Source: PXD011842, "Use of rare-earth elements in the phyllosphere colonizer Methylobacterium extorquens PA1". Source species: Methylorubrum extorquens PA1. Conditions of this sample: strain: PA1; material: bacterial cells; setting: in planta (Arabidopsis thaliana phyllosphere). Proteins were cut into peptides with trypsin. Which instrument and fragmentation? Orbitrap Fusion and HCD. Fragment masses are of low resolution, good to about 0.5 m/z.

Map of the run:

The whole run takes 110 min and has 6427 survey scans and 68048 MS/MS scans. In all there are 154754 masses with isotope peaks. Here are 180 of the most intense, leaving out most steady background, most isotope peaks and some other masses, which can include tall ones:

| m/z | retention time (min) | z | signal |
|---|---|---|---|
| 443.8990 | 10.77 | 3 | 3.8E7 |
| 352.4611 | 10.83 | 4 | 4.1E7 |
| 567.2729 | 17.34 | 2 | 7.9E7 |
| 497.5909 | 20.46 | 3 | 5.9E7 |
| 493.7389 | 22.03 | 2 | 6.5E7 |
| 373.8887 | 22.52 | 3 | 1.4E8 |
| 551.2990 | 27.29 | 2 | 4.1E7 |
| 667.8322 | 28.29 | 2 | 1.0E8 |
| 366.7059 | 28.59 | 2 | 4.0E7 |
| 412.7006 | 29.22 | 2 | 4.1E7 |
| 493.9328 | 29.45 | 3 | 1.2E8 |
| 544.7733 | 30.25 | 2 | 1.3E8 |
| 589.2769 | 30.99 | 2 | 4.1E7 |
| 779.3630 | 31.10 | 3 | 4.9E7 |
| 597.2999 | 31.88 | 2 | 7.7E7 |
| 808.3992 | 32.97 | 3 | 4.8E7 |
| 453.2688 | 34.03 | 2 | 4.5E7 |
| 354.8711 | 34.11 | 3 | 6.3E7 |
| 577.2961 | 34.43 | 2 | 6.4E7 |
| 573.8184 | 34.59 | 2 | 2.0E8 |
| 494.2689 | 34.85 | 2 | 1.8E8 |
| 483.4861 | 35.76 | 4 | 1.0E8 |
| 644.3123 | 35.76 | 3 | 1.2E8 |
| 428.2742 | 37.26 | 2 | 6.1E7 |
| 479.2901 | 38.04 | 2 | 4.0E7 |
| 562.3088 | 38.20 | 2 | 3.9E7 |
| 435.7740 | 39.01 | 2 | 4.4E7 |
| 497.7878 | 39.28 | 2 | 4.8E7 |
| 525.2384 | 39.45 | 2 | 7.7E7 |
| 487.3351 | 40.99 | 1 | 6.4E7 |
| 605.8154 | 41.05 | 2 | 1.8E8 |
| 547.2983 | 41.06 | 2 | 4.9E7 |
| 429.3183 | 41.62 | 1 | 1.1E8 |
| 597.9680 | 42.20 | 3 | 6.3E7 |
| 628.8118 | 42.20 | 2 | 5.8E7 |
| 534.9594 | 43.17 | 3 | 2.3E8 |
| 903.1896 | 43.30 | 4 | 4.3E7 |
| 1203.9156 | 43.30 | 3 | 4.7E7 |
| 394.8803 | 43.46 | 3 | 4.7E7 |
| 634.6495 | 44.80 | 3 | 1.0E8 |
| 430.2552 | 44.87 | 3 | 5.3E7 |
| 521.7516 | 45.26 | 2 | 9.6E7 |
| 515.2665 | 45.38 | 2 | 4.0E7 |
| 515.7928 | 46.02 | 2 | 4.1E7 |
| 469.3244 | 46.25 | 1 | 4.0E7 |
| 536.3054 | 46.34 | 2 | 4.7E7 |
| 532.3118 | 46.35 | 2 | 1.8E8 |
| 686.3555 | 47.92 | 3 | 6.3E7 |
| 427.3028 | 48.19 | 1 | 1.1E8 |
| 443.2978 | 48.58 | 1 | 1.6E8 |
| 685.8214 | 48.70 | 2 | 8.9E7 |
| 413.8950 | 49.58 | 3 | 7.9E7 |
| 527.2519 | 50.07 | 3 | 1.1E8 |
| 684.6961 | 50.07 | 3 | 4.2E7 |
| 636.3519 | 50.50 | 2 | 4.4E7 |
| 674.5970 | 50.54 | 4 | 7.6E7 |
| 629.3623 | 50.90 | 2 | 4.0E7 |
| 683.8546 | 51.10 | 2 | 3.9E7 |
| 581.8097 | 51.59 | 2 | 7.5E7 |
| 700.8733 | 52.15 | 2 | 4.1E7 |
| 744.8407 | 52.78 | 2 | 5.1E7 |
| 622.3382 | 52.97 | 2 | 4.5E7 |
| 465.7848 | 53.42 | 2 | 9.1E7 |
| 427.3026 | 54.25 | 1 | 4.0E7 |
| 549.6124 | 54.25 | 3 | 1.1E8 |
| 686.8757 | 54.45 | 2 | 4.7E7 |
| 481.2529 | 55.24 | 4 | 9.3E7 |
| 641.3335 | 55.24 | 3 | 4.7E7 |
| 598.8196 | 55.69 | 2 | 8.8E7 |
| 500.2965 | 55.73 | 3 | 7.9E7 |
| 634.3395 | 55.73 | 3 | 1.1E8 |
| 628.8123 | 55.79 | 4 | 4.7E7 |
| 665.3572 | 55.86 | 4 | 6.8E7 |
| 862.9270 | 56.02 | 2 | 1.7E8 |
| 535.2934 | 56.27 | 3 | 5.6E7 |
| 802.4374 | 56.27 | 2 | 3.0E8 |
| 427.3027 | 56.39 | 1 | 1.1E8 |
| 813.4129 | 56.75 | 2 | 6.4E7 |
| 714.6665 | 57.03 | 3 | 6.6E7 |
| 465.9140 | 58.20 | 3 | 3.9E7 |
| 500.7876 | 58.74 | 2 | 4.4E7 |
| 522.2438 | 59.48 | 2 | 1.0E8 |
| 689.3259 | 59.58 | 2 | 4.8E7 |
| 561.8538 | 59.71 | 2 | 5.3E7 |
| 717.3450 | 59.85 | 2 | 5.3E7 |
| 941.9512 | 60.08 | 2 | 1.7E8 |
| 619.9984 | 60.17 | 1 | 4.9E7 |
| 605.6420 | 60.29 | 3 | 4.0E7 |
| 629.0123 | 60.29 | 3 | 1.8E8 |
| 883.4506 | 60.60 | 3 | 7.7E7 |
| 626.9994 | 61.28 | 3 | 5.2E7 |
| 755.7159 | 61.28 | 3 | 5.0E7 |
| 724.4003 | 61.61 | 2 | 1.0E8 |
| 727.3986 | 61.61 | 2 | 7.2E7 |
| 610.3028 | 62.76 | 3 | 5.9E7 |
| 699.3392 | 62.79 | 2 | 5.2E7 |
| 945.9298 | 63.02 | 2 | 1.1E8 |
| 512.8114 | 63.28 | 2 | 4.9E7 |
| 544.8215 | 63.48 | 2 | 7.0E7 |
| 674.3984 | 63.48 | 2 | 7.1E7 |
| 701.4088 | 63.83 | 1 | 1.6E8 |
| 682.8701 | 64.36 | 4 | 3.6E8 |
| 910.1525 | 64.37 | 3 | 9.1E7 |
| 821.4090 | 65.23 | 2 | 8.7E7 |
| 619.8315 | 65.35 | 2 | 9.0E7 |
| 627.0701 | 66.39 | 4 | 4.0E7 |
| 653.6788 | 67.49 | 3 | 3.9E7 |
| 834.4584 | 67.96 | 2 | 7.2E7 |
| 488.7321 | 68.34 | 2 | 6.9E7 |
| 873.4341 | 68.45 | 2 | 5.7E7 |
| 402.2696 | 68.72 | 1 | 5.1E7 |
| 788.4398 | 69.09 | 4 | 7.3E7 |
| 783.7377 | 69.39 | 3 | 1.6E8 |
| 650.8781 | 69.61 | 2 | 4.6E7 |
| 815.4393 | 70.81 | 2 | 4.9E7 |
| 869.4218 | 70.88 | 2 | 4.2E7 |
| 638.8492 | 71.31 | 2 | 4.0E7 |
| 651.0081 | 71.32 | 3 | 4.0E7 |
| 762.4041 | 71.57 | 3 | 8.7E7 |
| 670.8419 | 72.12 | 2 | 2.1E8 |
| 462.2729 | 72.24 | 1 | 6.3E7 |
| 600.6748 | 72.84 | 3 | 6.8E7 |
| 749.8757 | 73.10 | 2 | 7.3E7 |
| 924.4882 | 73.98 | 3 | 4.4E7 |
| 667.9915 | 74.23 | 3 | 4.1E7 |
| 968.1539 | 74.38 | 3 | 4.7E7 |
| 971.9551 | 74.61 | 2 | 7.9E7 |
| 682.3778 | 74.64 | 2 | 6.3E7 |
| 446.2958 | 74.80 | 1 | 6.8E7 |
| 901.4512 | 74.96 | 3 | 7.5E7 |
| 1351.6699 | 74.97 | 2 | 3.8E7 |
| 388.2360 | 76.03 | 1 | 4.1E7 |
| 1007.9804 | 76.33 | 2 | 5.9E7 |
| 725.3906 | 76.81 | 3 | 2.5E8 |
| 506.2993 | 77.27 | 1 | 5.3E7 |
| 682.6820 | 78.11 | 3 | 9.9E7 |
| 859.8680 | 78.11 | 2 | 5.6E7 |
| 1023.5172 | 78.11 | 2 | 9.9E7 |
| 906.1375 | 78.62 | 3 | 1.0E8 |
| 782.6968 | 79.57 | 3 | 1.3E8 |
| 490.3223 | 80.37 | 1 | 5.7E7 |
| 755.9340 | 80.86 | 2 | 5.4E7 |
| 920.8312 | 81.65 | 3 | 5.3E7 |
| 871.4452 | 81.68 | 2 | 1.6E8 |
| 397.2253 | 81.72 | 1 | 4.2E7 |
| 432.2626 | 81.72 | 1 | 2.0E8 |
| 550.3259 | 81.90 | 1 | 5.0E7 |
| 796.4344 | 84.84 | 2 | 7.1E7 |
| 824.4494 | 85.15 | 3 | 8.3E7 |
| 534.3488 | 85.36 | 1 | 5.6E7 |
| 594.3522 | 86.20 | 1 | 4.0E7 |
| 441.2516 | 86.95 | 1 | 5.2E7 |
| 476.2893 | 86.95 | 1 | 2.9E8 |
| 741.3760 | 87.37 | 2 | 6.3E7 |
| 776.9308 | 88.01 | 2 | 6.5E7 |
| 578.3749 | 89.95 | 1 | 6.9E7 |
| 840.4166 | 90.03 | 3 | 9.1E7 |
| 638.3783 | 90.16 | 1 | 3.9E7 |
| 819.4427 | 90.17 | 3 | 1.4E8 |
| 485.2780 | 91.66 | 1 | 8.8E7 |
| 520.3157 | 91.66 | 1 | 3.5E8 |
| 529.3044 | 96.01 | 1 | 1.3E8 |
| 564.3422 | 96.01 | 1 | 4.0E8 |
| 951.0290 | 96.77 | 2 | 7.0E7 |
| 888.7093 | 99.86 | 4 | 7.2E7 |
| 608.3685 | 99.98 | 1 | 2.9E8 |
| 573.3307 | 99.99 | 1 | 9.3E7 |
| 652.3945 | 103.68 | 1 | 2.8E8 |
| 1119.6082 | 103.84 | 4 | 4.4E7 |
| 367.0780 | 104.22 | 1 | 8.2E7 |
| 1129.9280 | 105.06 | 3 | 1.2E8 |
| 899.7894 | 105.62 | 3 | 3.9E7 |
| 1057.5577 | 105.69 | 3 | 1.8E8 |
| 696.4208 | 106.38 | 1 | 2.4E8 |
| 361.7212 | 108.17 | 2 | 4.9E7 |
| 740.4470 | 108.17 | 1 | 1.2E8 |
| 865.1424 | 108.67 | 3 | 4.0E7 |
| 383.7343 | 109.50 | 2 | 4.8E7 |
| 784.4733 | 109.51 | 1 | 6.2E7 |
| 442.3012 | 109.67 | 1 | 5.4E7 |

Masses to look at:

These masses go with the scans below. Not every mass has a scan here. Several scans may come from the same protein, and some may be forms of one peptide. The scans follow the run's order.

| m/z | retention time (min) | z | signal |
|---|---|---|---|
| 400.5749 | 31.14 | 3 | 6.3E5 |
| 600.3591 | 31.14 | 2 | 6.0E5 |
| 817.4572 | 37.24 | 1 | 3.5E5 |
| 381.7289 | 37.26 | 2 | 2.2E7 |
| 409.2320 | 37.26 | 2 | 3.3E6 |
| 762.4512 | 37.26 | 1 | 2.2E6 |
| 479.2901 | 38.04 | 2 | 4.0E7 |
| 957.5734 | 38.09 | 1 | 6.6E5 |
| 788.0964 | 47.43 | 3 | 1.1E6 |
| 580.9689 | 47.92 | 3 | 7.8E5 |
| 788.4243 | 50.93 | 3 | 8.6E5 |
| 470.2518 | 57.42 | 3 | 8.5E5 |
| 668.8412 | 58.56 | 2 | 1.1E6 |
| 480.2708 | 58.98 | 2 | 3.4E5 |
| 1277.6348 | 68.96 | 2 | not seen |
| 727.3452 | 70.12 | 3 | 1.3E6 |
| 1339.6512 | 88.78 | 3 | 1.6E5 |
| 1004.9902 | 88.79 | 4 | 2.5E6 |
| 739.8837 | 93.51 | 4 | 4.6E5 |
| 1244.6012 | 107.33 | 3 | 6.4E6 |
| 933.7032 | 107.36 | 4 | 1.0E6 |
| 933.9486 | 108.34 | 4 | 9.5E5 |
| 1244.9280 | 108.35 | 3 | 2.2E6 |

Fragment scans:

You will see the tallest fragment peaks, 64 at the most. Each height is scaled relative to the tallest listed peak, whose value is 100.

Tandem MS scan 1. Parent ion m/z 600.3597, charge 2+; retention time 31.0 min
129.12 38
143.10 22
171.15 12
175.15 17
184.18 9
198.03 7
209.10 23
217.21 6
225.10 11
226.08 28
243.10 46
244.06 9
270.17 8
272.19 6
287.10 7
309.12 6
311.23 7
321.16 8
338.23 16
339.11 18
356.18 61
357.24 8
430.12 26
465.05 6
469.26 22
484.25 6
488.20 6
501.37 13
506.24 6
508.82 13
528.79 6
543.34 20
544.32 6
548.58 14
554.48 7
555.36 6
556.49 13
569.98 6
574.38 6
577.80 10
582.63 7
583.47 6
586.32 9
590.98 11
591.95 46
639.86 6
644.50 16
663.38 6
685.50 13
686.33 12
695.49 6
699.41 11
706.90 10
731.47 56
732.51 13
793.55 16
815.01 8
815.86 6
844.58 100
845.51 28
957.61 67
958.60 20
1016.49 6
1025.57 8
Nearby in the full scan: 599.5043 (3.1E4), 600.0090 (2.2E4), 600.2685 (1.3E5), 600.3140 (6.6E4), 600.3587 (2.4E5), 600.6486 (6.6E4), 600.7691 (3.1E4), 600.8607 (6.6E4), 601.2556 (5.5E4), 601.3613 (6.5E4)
Peaks accounted for: 175.15 y1 +R | 430.12 y4 +PTG | 543.34 y5 +I | 272.19 y5 2+ | 644.50 y6 +T | 731.47 y7 +S | 844.58 y8 +I | 957.61 y9 +I | 243.10 b2 +NK | 356.18 b3 +I | 469.26 b4 +I | 556.49 b5 +S | 1025.57 b10 | 225.10 b2-H2O | 226.08 b2-NH3 | 338.23 b3-H2O | 339.11 b3-NH3 | 357.24 b3 iso1 | 544.32 y5 iso1 | 732.51 y7 iso1 | 845.51 y8 iso1 | 958.60 y9 iso1
Peptide call: NKIISTIPTGR, probability 0.99

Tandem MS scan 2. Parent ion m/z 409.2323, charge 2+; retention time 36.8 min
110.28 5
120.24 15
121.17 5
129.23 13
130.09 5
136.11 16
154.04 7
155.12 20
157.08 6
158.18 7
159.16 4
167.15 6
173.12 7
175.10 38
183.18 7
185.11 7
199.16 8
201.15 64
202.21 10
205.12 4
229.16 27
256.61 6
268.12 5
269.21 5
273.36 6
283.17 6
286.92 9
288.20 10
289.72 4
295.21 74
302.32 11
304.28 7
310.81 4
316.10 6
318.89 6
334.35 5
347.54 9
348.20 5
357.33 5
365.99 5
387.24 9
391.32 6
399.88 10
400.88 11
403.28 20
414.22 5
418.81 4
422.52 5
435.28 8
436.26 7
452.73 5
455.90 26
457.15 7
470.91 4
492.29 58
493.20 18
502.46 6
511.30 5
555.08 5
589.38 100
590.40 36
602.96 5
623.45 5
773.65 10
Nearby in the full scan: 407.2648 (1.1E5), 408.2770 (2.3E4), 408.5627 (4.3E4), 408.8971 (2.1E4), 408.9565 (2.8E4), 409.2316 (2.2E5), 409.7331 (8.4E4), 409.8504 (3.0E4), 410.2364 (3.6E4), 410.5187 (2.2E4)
Peaks accounted for: 175.10 y1 +R | 288.20 y2 +I | 435.28 y3 +F | 492.29 y4 +G | 589.38 y5 +P | 295.21 y5 2+ | 229.16 b2 +VE | 157.08 y1-H2O | 158.18 y1-NH3 | 201.15 a2 | 120.24 imm(F) | 493.20 y4 iso1 | 590.40 y5 iso1
Peptide call: VEPGFIR, probability 0.99

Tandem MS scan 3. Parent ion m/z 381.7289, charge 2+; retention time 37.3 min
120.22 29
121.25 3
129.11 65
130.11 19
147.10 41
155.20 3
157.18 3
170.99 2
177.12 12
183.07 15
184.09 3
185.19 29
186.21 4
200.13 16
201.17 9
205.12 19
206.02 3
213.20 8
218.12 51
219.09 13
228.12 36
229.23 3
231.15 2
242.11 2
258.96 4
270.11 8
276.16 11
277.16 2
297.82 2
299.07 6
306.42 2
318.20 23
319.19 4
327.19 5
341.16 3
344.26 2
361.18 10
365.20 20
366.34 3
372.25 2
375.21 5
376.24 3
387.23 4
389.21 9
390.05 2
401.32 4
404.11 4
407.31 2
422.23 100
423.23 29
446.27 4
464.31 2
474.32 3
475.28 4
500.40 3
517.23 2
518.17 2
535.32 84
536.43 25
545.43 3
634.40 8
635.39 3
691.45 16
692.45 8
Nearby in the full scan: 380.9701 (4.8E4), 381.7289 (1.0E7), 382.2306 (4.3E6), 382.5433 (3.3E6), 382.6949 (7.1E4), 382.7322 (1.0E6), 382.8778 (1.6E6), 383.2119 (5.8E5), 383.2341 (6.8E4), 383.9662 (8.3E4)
Peaks accounted for: 147.10 y1 +K | 218.12 y2 +A | 365.20 y3 +F | 422.23 y4 +G | 535.32 y5 +I | 634.40 y6 +V | 318.20 y6 2+ | 691.45 y7 +G | 228.12 b3 +AGV | 341.16 b4 +I | 545.43 b6 +GF | 129.11 b2 or y1-H2O | 200.13 a3 or y2-H2O | 366.34 y3 iso1 | 423.23 y4 iso1 | 536.43 y5 iso1 | 635.39 y6 iso1 | 692.45 y7 iso1
Peptide call: AGVIGFAK, probability 0.99

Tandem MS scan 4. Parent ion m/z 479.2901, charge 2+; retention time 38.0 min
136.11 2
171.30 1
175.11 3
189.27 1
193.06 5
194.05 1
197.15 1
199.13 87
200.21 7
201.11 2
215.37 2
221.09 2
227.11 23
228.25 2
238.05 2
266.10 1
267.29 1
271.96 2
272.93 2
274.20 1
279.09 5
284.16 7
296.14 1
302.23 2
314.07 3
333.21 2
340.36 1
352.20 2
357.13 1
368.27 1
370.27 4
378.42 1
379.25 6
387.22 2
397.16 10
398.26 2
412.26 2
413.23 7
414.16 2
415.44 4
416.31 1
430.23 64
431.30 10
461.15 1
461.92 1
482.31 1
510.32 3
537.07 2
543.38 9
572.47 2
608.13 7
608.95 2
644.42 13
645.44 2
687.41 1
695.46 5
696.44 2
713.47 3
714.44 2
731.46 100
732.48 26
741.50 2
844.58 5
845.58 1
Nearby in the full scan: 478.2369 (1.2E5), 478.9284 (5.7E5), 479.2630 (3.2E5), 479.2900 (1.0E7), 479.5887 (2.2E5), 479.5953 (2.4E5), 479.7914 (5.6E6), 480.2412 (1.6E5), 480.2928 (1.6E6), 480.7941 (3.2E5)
Against scan 1, this peptide measures about 242.14 Da lighter. Recurring here: that scan's y1, y4, y5, y6, y7 and y8. Shifted by that mass: that scan's b4 to 227.11 (b2 here).
Peaks accounted for: 175.11 y1 +R | 430.23 y4 +PTG | 543.38 y5 +I | 644.42 y6 +T | 731.46 y7 +S | 844.58 y8 +I | 227.11 b2 +II | 415.44 b4 +ST | 413.23 y4-NH3 | 713.47 y7-H2O | 397.16 b4-H2O | 510.32 b5-H2O | 199.13 a2 | 398.26 b4-H2O iso1 | 414.16 y4-NH3 iso1 | 416.31 b4 iso1 | 431.30 y4 iso1 | 645.44 y6 iso1 | 732.48 y7 iso1 | 845.58 y8 iso1
Peptide call: IISTIPTGR, probability 0.99

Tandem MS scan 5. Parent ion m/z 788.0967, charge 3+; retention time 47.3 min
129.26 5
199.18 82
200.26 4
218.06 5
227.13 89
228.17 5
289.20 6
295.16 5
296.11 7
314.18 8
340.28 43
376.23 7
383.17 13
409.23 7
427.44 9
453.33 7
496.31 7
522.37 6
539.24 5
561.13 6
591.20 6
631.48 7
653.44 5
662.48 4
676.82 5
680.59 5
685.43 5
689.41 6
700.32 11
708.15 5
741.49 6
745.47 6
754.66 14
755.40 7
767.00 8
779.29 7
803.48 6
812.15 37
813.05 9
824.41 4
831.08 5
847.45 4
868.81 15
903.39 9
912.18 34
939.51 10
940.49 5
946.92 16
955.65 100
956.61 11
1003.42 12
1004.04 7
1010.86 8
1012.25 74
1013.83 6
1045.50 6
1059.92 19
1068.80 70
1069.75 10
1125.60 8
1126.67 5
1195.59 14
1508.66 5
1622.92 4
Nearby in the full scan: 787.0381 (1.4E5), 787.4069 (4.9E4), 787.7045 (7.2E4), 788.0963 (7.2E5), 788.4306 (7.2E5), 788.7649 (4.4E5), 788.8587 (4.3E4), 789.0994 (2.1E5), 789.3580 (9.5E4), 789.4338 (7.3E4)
Peaks accounted for: 218.06 y2 +AK | 289.20 y3 +A | 376.23 y4 +S | 539.24 y5 +Y | 653.44 y6 +N | 939.51 y9 +GQT | 1195.59 y12 +GQA | 662.48 y13 2+ +K | 1508.66 y15 +GQ | 1622.92 y16 +N | 812.15 y16 2+ | 868.81 y17 2+ +I | 912.18 y18 2+ +S | 955.65 y19 2+ +S | 1012.25 y20 2+ +I | 1068.80 y21 2+ +I | 227.13 b2 +II | 340.28 b3 +I | 453.33 b4 +I | 676.82 b13 2+ | 129.26 y1-H2O | 199.18 a2 | 754.66 y7 or y15 2+ | 946.92 y19-H2O 2+ or y19-NH3 2+ | 1003.42 y20-H2O 2+ or y20-NH3 2+ | 1059.92 y21-H2O 2+ or y21-NH3 2+ | 940.49 y9 iso1
Peptide call: IIIISSINGQKGQAGQTNYSAAK, probability 0.99

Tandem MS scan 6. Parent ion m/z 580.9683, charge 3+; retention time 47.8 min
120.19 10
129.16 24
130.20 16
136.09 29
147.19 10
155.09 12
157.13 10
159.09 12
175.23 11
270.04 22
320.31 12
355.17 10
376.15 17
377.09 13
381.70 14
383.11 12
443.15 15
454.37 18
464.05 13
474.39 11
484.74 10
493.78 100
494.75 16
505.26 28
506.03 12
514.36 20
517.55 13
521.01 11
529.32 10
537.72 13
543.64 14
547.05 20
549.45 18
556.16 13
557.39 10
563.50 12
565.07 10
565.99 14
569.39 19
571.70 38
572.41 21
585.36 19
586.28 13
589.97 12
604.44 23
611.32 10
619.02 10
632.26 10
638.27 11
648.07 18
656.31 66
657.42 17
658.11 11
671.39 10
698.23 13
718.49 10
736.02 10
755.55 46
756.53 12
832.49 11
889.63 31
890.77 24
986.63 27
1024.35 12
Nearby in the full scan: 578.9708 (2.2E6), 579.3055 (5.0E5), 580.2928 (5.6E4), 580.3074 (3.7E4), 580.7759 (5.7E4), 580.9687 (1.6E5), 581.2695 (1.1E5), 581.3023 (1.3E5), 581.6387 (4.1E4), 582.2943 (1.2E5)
Peaks accounted for: 147.19 y1 +K | 376.15 y4 +AAS | 505.26 y5 +E | 604.44 y6 +V | 832.49 y8 +DL | 889.63 y9 +G | 986.63 y10 +P | 493.78 y10 2+ | 543.64 y11 2+ +V | 718.49 y15 2+ | 443.15 b4 | 514.36 b5 +A | 585.36 b6 +A | 656.31 b7 +A | 755.55 b8 +V | 569.39 b12 2+ | 619.02 b13 2+ +V | 129.16 y1-H2O | 136.09 imm(Y) | 657.42 b7 iso1 | 756.53 b8 iso1
Peptide call: AYAHAAAVPGDLVEAASK, probability 0.99

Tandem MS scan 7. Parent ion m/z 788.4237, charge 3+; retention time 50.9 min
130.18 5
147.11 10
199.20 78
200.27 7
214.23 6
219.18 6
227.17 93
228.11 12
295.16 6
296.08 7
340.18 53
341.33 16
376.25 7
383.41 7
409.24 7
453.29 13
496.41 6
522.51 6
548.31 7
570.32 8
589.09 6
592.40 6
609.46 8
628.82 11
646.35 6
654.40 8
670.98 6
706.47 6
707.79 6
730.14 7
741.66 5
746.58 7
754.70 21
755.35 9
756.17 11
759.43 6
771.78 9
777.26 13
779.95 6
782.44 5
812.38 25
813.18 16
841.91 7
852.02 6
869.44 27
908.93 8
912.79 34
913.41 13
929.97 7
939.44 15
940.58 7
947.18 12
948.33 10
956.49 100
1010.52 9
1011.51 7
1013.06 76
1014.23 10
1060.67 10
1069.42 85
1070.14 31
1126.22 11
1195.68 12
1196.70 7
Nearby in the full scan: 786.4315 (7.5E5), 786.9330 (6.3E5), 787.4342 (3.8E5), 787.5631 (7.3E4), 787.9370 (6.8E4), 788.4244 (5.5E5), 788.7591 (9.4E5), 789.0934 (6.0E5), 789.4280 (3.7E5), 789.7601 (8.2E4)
Peaks accounted for: 147.11 y1 +K | 376.25 y4 +SAA | 939.44 y9 | 1010.52 y10 +A | 1195.68 y12 +GQ | 755.35 y15 2+ +GQK | 812.38 y16 2+ +N(+0.98) | 1069.42 y21 2+ | 227.17 b2 +II | 340.18 b3 +I | 453.29 b4 +I | 741.66 b15 2+ | 913.41 b18 2+ +QTN | 130.18 y1-NH3 | 947.18 y19-H2O 2+ | 609.46 b6-H2O | 199.20 a2 | 940.58 y9 iso1 | 1011.51 y10 iso1 | 1196.70 y12 iso1
Peptide call: IIIISSIN(+0.98)GQKGQAGQTNYSAAK, probability 0.35; alternatively IIIISSINGQ(+0.98)KGQAGQTNYSAAK, probability 0.30; alternatively IIIISSINGQKGQ(+0.98)AGQTNYSAAK, probability 0.10; alternatively IIIISSINGQKGQAGQTN(+0.98)YSAAK, probability 0.05
These differ only in where the modification sits.

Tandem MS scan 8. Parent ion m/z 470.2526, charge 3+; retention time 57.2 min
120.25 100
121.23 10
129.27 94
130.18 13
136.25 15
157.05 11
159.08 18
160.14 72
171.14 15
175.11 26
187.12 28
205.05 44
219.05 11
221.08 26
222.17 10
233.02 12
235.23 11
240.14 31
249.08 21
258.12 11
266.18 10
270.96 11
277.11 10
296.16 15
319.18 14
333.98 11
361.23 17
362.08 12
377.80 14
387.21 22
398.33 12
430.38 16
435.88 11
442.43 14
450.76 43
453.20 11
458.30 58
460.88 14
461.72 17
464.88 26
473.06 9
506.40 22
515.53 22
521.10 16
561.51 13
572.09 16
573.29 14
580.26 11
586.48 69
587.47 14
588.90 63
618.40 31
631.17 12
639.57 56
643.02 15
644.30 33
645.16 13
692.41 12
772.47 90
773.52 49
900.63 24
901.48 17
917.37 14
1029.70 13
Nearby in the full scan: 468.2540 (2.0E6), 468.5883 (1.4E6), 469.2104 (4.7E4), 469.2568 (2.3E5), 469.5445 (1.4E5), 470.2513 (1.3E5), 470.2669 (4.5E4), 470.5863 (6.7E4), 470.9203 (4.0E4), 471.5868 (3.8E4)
Peaks accounted for: 175.11 y1 +R | 458.30 y4 +AVI | 586.48 y5 +Q | 772.47 y6 +W | 900.63 y7 +K | 450.76 y7 2+ | 1029.70 y8 +E | 515.53 y8 2+ | 588.90 y9 2+ +F | 639.57 y10 2+ +T | 233.02 b2 +MT | 319.18 b5 2+ +FEK | 561.51 b9 2+ | 205.05 a2 | 387.21 y3 or y6 2+ | 120.25 imm(F) | 159.08 imm(W) | 587.47 y5 iso1 | 773.52 y6 iso1 | 901.48 y7 iso1
Peptide call: MTFEKWQAVIR, probability 0.99

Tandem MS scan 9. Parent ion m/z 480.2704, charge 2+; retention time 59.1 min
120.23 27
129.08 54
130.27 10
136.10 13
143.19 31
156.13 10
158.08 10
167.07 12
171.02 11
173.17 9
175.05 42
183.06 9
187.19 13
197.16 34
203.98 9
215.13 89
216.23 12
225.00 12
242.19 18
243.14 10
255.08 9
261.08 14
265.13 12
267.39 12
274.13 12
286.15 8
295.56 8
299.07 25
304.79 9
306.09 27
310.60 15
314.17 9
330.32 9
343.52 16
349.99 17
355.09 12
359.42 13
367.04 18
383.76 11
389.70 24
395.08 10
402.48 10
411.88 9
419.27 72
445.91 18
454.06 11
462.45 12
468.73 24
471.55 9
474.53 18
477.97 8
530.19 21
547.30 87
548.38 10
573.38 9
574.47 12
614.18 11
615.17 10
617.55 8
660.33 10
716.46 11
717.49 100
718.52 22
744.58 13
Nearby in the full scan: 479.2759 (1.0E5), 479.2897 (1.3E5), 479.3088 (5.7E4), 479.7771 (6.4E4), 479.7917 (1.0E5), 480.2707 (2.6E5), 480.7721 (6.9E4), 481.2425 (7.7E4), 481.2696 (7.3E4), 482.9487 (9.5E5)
Peaks accounted for: 175.05 y1 +R | 306.09 y2 +M | 419.27 y3 +L | 547.30 y4 +Q | 660.33 y5 +L | 717.49 y6 +G | 359.42 y6 2+ | 215.13 a2 | 471.55 precursor-H2O 2+ | 548.38 y4 iso1 | 718.52 y6 iso1
Peptide call: EIGLQLMR, probability 0.99

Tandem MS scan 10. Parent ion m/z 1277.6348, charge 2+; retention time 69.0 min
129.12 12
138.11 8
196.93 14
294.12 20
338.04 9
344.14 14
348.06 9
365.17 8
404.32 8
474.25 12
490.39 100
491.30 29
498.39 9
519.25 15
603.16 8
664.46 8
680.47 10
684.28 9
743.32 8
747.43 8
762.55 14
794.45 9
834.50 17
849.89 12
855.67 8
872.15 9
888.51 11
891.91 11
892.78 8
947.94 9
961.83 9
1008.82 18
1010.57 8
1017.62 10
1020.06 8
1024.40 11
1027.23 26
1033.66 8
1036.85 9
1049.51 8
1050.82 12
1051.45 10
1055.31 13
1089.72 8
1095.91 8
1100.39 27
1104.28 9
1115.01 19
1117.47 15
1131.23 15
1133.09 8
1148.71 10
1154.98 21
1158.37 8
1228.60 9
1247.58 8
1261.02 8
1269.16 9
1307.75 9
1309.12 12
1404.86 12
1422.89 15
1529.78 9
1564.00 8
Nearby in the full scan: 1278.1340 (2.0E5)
Peaks accounted for: 294.12 y2 +FK | 490.39 y4 +PV | 603.16 y5 +I | 1089.72 y10 | 1307.75 y12 +AF | 1564.00 y15 +AAN | 519.25 b5 | 747.43 b8 +GGN | 1247.58 b13 | 947.94 b19 2+ | 1131.23 b23 2+ | 129.12 y1-H2O | 743.32 y7-H2O | 338.04 b4-H2O | 834.50 a9 | 961.83 y18 2+ or y9
Peptide call: VAANYGGNDEAANAFKAETGIPVFK, probability 0.99

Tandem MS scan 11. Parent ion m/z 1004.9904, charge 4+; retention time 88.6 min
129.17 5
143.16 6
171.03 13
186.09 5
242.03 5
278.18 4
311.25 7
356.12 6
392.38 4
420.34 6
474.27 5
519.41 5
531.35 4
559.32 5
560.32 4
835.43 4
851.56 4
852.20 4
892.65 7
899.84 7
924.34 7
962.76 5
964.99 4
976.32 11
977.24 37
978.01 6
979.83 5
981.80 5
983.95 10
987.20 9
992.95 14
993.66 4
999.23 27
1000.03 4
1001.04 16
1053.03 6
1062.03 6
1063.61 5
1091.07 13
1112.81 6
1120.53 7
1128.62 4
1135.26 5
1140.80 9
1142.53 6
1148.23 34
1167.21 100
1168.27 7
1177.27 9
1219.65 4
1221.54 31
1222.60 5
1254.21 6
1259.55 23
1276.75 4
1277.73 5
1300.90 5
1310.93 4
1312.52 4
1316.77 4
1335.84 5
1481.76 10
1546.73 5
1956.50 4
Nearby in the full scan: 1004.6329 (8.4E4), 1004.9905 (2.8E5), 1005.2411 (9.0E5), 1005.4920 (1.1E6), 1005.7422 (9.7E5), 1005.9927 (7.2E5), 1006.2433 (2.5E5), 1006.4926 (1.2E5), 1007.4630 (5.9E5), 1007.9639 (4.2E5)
Peaks accounted for: 835.43 y8 | 1063.61 y10 +DL | 1120.53 y11 +G | 1219.65 y12 +V | 1481.76 y14 +FD | 977.24 y18 2+ | 1062.03 y20 2+ +GI | 1112.81 y21 2+ +T | 1177.27 y22 2+ +E | 1276.75 y24 2+ +KA | 851.56 y24 3+ | 924.34 y26 3+ +AF | 1091.07 y31 3+ | 1148.23 y33 3+ +GN | 1167.21 y34 3+ +G | 1221.54 y35 3+ +Y | 171.03 b2 +VA | 242.03 b3 +A | 356.12 b4 +N | 519.41 b5 +Y | 976.32 b20 2+ | 129.17 y1-H2O | 559.32 b6-NH3 | 143.16 a2 | 1259.55 y36 3+ or b25-H2O 2+
Peptide call: VAANYGGNDEAANAFKAETGIPVFKFDVGDLASC(+57.02)EAGIK, probability 0.99

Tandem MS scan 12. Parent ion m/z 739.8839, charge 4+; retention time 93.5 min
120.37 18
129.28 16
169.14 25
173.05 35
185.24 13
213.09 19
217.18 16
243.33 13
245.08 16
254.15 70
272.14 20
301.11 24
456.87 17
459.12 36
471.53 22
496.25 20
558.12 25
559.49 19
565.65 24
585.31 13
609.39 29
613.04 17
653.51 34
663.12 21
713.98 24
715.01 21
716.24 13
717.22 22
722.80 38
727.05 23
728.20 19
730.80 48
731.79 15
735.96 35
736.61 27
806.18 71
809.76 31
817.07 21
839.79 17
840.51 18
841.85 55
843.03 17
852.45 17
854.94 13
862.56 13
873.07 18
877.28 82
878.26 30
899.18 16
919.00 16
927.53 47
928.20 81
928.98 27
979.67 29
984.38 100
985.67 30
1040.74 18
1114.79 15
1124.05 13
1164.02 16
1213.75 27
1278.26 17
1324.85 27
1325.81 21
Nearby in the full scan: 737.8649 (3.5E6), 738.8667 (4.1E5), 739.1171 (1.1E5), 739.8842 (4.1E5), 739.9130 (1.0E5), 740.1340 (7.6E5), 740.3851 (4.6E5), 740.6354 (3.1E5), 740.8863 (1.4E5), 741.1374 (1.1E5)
Peaks accounted for: 213.09 y3 2+ +HLR | 496.25 y4 +A | 609.39 y5 +L | 1114.79 y10 | 1324.85 y12 +PL | 663.12 y12 2+ | 727.05 y13 2+ +K | 806.18 y15 2+ +TG | 841.85 y16 2+ +A | 585.31 y17 3+ +A | 927.53 y18 2+ +T | 984.38 y19 2+ +L | 1040.74 y20 2+ +L | 852.45 y24 3+ | 272.14 b3 +ASL | 817.07 b16 2+ | 254.15 b3-H2O | 877.28 b8 or y17 2+ | 1325.81 y12 iso1
Peptide call: ASLMETDELLTAATGKPLGADDFLAHLR, probability 0.99

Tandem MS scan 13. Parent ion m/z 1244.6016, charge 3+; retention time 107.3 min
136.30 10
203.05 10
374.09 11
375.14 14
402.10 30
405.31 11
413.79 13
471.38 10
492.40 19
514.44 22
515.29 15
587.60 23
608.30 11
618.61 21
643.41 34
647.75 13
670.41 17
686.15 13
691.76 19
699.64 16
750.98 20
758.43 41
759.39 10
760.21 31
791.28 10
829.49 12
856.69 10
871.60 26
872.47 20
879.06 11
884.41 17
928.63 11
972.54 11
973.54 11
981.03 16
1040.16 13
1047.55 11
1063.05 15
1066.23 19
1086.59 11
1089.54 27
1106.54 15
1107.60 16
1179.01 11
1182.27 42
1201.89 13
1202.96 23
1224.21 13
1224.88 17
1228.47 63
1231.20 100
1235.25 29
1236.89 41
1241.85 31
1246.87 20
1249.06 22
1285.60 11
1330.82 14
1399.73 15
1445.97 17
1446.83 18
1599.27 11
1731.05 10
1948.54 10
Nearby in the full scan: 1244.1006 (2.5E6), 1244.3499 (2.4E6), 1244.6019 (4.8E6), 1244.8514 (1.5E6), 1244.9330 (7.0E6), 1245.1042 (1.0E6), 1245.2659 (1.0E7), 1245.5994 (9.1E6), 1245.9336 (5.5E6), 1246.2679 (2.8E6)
Peaks accounted for: 402.10 y3 +HFV | 587.60 y5 +GQ | 758.43 y7 +NG | 871.60 y8 +I | 972.54 y9 +T | 1330.82 y13 | 1249.06 y24 2+ | 1040.16 y30 3+ | 1106.54 b11 | 618.61 b12 2+ +E | 1201.89 b23 2+ | 1182.27 y34-H2O 3+ | 136.30 imm(Y) | 759.39 y7 iso1
Peptide call: LGEADEIAHAVEYLASDEAGFVNGSTLTINGGQHFV, probability 0.90

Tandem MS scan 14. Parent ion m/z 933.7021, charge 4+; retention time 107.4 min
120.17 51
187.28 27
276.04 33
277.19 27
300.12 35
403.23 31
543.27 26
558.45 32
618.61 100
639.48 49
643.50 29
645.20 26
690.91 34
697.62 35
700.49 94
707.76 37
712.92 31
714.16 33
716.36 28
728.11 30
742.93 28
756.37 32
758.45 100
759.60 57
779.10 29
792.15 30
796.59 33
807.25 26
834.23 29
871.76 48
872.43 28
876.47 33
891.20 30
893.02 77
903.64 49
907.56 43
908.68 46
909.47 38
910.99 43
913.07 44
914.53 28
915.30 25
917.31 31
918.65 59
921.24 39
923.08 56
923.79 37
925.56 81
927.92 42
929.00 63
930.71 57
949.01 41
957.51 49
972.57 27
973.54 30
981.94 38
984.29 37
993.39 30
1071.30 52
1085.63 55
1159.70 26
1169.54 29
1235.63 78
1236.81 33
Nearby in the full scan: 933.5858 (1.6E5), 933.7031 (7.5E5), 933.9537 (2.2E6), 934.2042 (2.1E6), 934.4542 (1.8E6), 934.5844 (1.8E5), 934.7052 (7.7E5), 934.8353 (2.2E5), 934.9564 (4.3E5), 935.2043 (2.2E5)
The same neutral mass as scan 13, in a different charge state and at about the same time. The peaks in common include that scan's b12 2+, y7 and y9.
Peaks accounted for: 758.45 y7 | 972.57 y9 +TI | 1085.63 y10 +L | 543.27 y10 2+ | 300.12 b3 +LGE | 1235.63 b12 | 618.61 b12 2+ | 792.15 b15 2+ +YLA | 893.02 b17 2+ +SD | 957.51 b18 2+ +E | 993.39 b19 2+ +A | 1169.54 y11-NH3 | 120.17 imm(F) | 759.60 y7 iso1 | 1236.81 b12 iso1
Peptide call: LGEADEIAHAVEYLASDEAGFVNGSTLTINGGQHFV, probability 0.90

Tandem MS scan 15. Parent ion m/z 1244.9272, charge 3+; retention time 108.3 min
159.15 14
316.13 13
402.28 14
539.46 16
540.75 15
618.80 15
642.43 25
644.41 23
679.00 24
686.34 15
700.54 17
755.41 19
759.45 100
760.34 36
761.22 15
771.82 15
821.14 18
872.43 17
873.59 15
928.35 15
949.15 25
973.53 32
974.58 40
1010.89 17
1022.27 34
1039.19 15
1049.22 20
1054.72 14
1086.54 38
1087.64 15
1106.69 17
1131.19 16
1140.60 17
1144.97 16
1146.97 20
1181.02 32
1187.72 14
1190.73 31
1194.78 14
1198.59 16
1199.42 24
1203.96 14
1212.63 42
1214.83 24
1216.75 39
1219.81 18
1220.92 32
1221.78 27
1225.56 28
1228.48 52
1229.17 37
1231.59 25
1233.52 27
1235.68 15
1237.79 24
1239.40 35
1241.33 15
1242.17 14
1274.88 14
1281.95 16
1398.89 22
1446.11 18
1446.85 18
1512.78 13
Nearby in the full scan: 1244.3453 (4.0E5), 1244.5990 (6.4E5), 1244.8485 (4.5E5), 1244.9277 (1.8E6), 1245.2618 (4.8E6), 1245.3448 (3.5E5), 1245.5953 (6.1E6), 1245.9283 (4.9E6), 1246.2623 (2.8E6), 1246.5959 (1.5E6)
Peaks accounted for: 402.28 y3 +HFV | 644.41 y6 +GGQ | 759.45 y7 +N(+0.98) | 872.43 y8 +I | 973.53 y9 +T | 1086.54 y10 +L | 1187.72 y11 +T | 1274.88 y12 +S | 1106.69 b11 | 1235.68 b12 +E | 1144.97 b22 2+ | 1239.40 precursor-H2O 3+ | 760.34 y7 iso1 | 1087.64 y10 iso1
Peptide call: LGEADEIAHAVEYLASDEAGFVNGSTLTIN(+0.98)GGQHFV, probability 0.90

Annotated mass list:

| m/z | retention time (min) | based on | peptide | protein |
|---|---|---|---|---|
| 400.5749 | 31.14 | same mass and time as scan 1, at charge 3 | NKIISTIPTGR | phbB |
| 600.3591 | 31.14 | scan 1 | NKIISTIPTGR | phbB |
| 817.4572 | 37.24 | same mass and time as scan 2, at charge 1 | VEPGFIR | Metal-dependent carboxypeptidase (A0AAX3WHS1) |
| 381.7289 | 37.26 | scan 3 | AGVIGFAK | phbB |
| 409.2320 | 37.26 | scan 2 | VEPGFIR | Metal-dependent carboxypeptidase (A0AAX3WHS1) |
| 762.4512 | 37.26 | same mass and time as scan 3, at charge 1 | AGVIGFAK | phbB |
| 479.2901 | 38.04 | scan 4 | IISTIPTGR | phbB |
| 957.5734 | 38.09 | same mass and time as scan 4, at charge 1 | IISTIPTGR | phbB |
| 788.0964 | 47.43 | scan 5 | IIIISSINGQKGQAGQTNYSAAK | phbB |
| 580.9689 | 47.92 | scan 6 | AYAHAAAVPGDLVEAASK | Metal-dependent carboxypeptidase (A0AAX3WHS1) |
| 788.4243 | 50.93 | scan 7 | IIIISSIN(+0.98)GQKGQAGQTNYSAAK (only a guess) | phbB, if the peptide is right |
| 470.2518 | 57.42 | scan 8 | MTFEKWQAVIR | phbB |
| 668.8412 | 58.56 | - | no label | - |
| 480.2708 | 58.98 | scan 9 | EIGLQLMR | Metal-dependent carboxypeptidase (A0AAX3WHS1) |
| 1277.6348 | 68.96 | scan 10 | VAANYGGNDEAANAFKAETGIPVFK | phbB |
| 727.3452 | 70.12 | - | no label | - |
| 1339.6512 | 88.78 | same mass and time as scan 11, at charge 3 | VAANYGGNDEAANAFKAETGIPVFKFDVGDLASC(+57.02)EAGIK | phbB |
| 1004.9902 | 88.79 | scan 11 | VAANYGGNDEAANAFKAETGIPVFKFDVGDLASC(+57.02)EAGIK | phbB |
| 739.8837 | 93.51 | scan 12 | ASLMETDELLTAATGKPLGADDFLAHLR | Metal-dependent carboxypeptidase (A0AAX3WHS1) |
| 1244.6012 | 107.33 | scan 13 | LGEADEIAHAVEYLASDEAGFVNGSTLTINGGQHFV | phbB |
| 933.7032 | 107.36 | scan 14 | LGEADEIAHAVEYLASDEAGFVNGSTLTINGGQHFV | phbB |
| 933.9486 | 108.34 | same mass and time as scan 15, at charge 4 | LGEADEIAHAVEYLASDEAGFVNGSTLTIN(+0.98)GGQHFV | phbB |
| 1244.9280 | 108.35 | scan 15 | LGEADEIAHAVEYLASDEAGFVNGSTLTIN(+0.98)GGQHFV | phbB |

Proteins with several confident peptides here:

- Scans 1, 3, 4, 5, 8, 10, 11, 13, 14 and 15: 8 peptides of Acetoacetyl-CoA reductase (phbB, A0A1S1P0X8, Methylorubrum extorquens). These scans cover residues 31-69, 96-106, 131-161 and 196-242 of its 242 residues. Scan 7 may belong here too.
- Scans 2, 6, 9 and 12: 4 peptides of Metal-dependent carboxypeptidase (KEC54_01125, A0AAX3WHS1, Methylorubrum extorquens). These scans cover residues 87-104, 210-217, 340-346 and 463-490 of its 497 residues.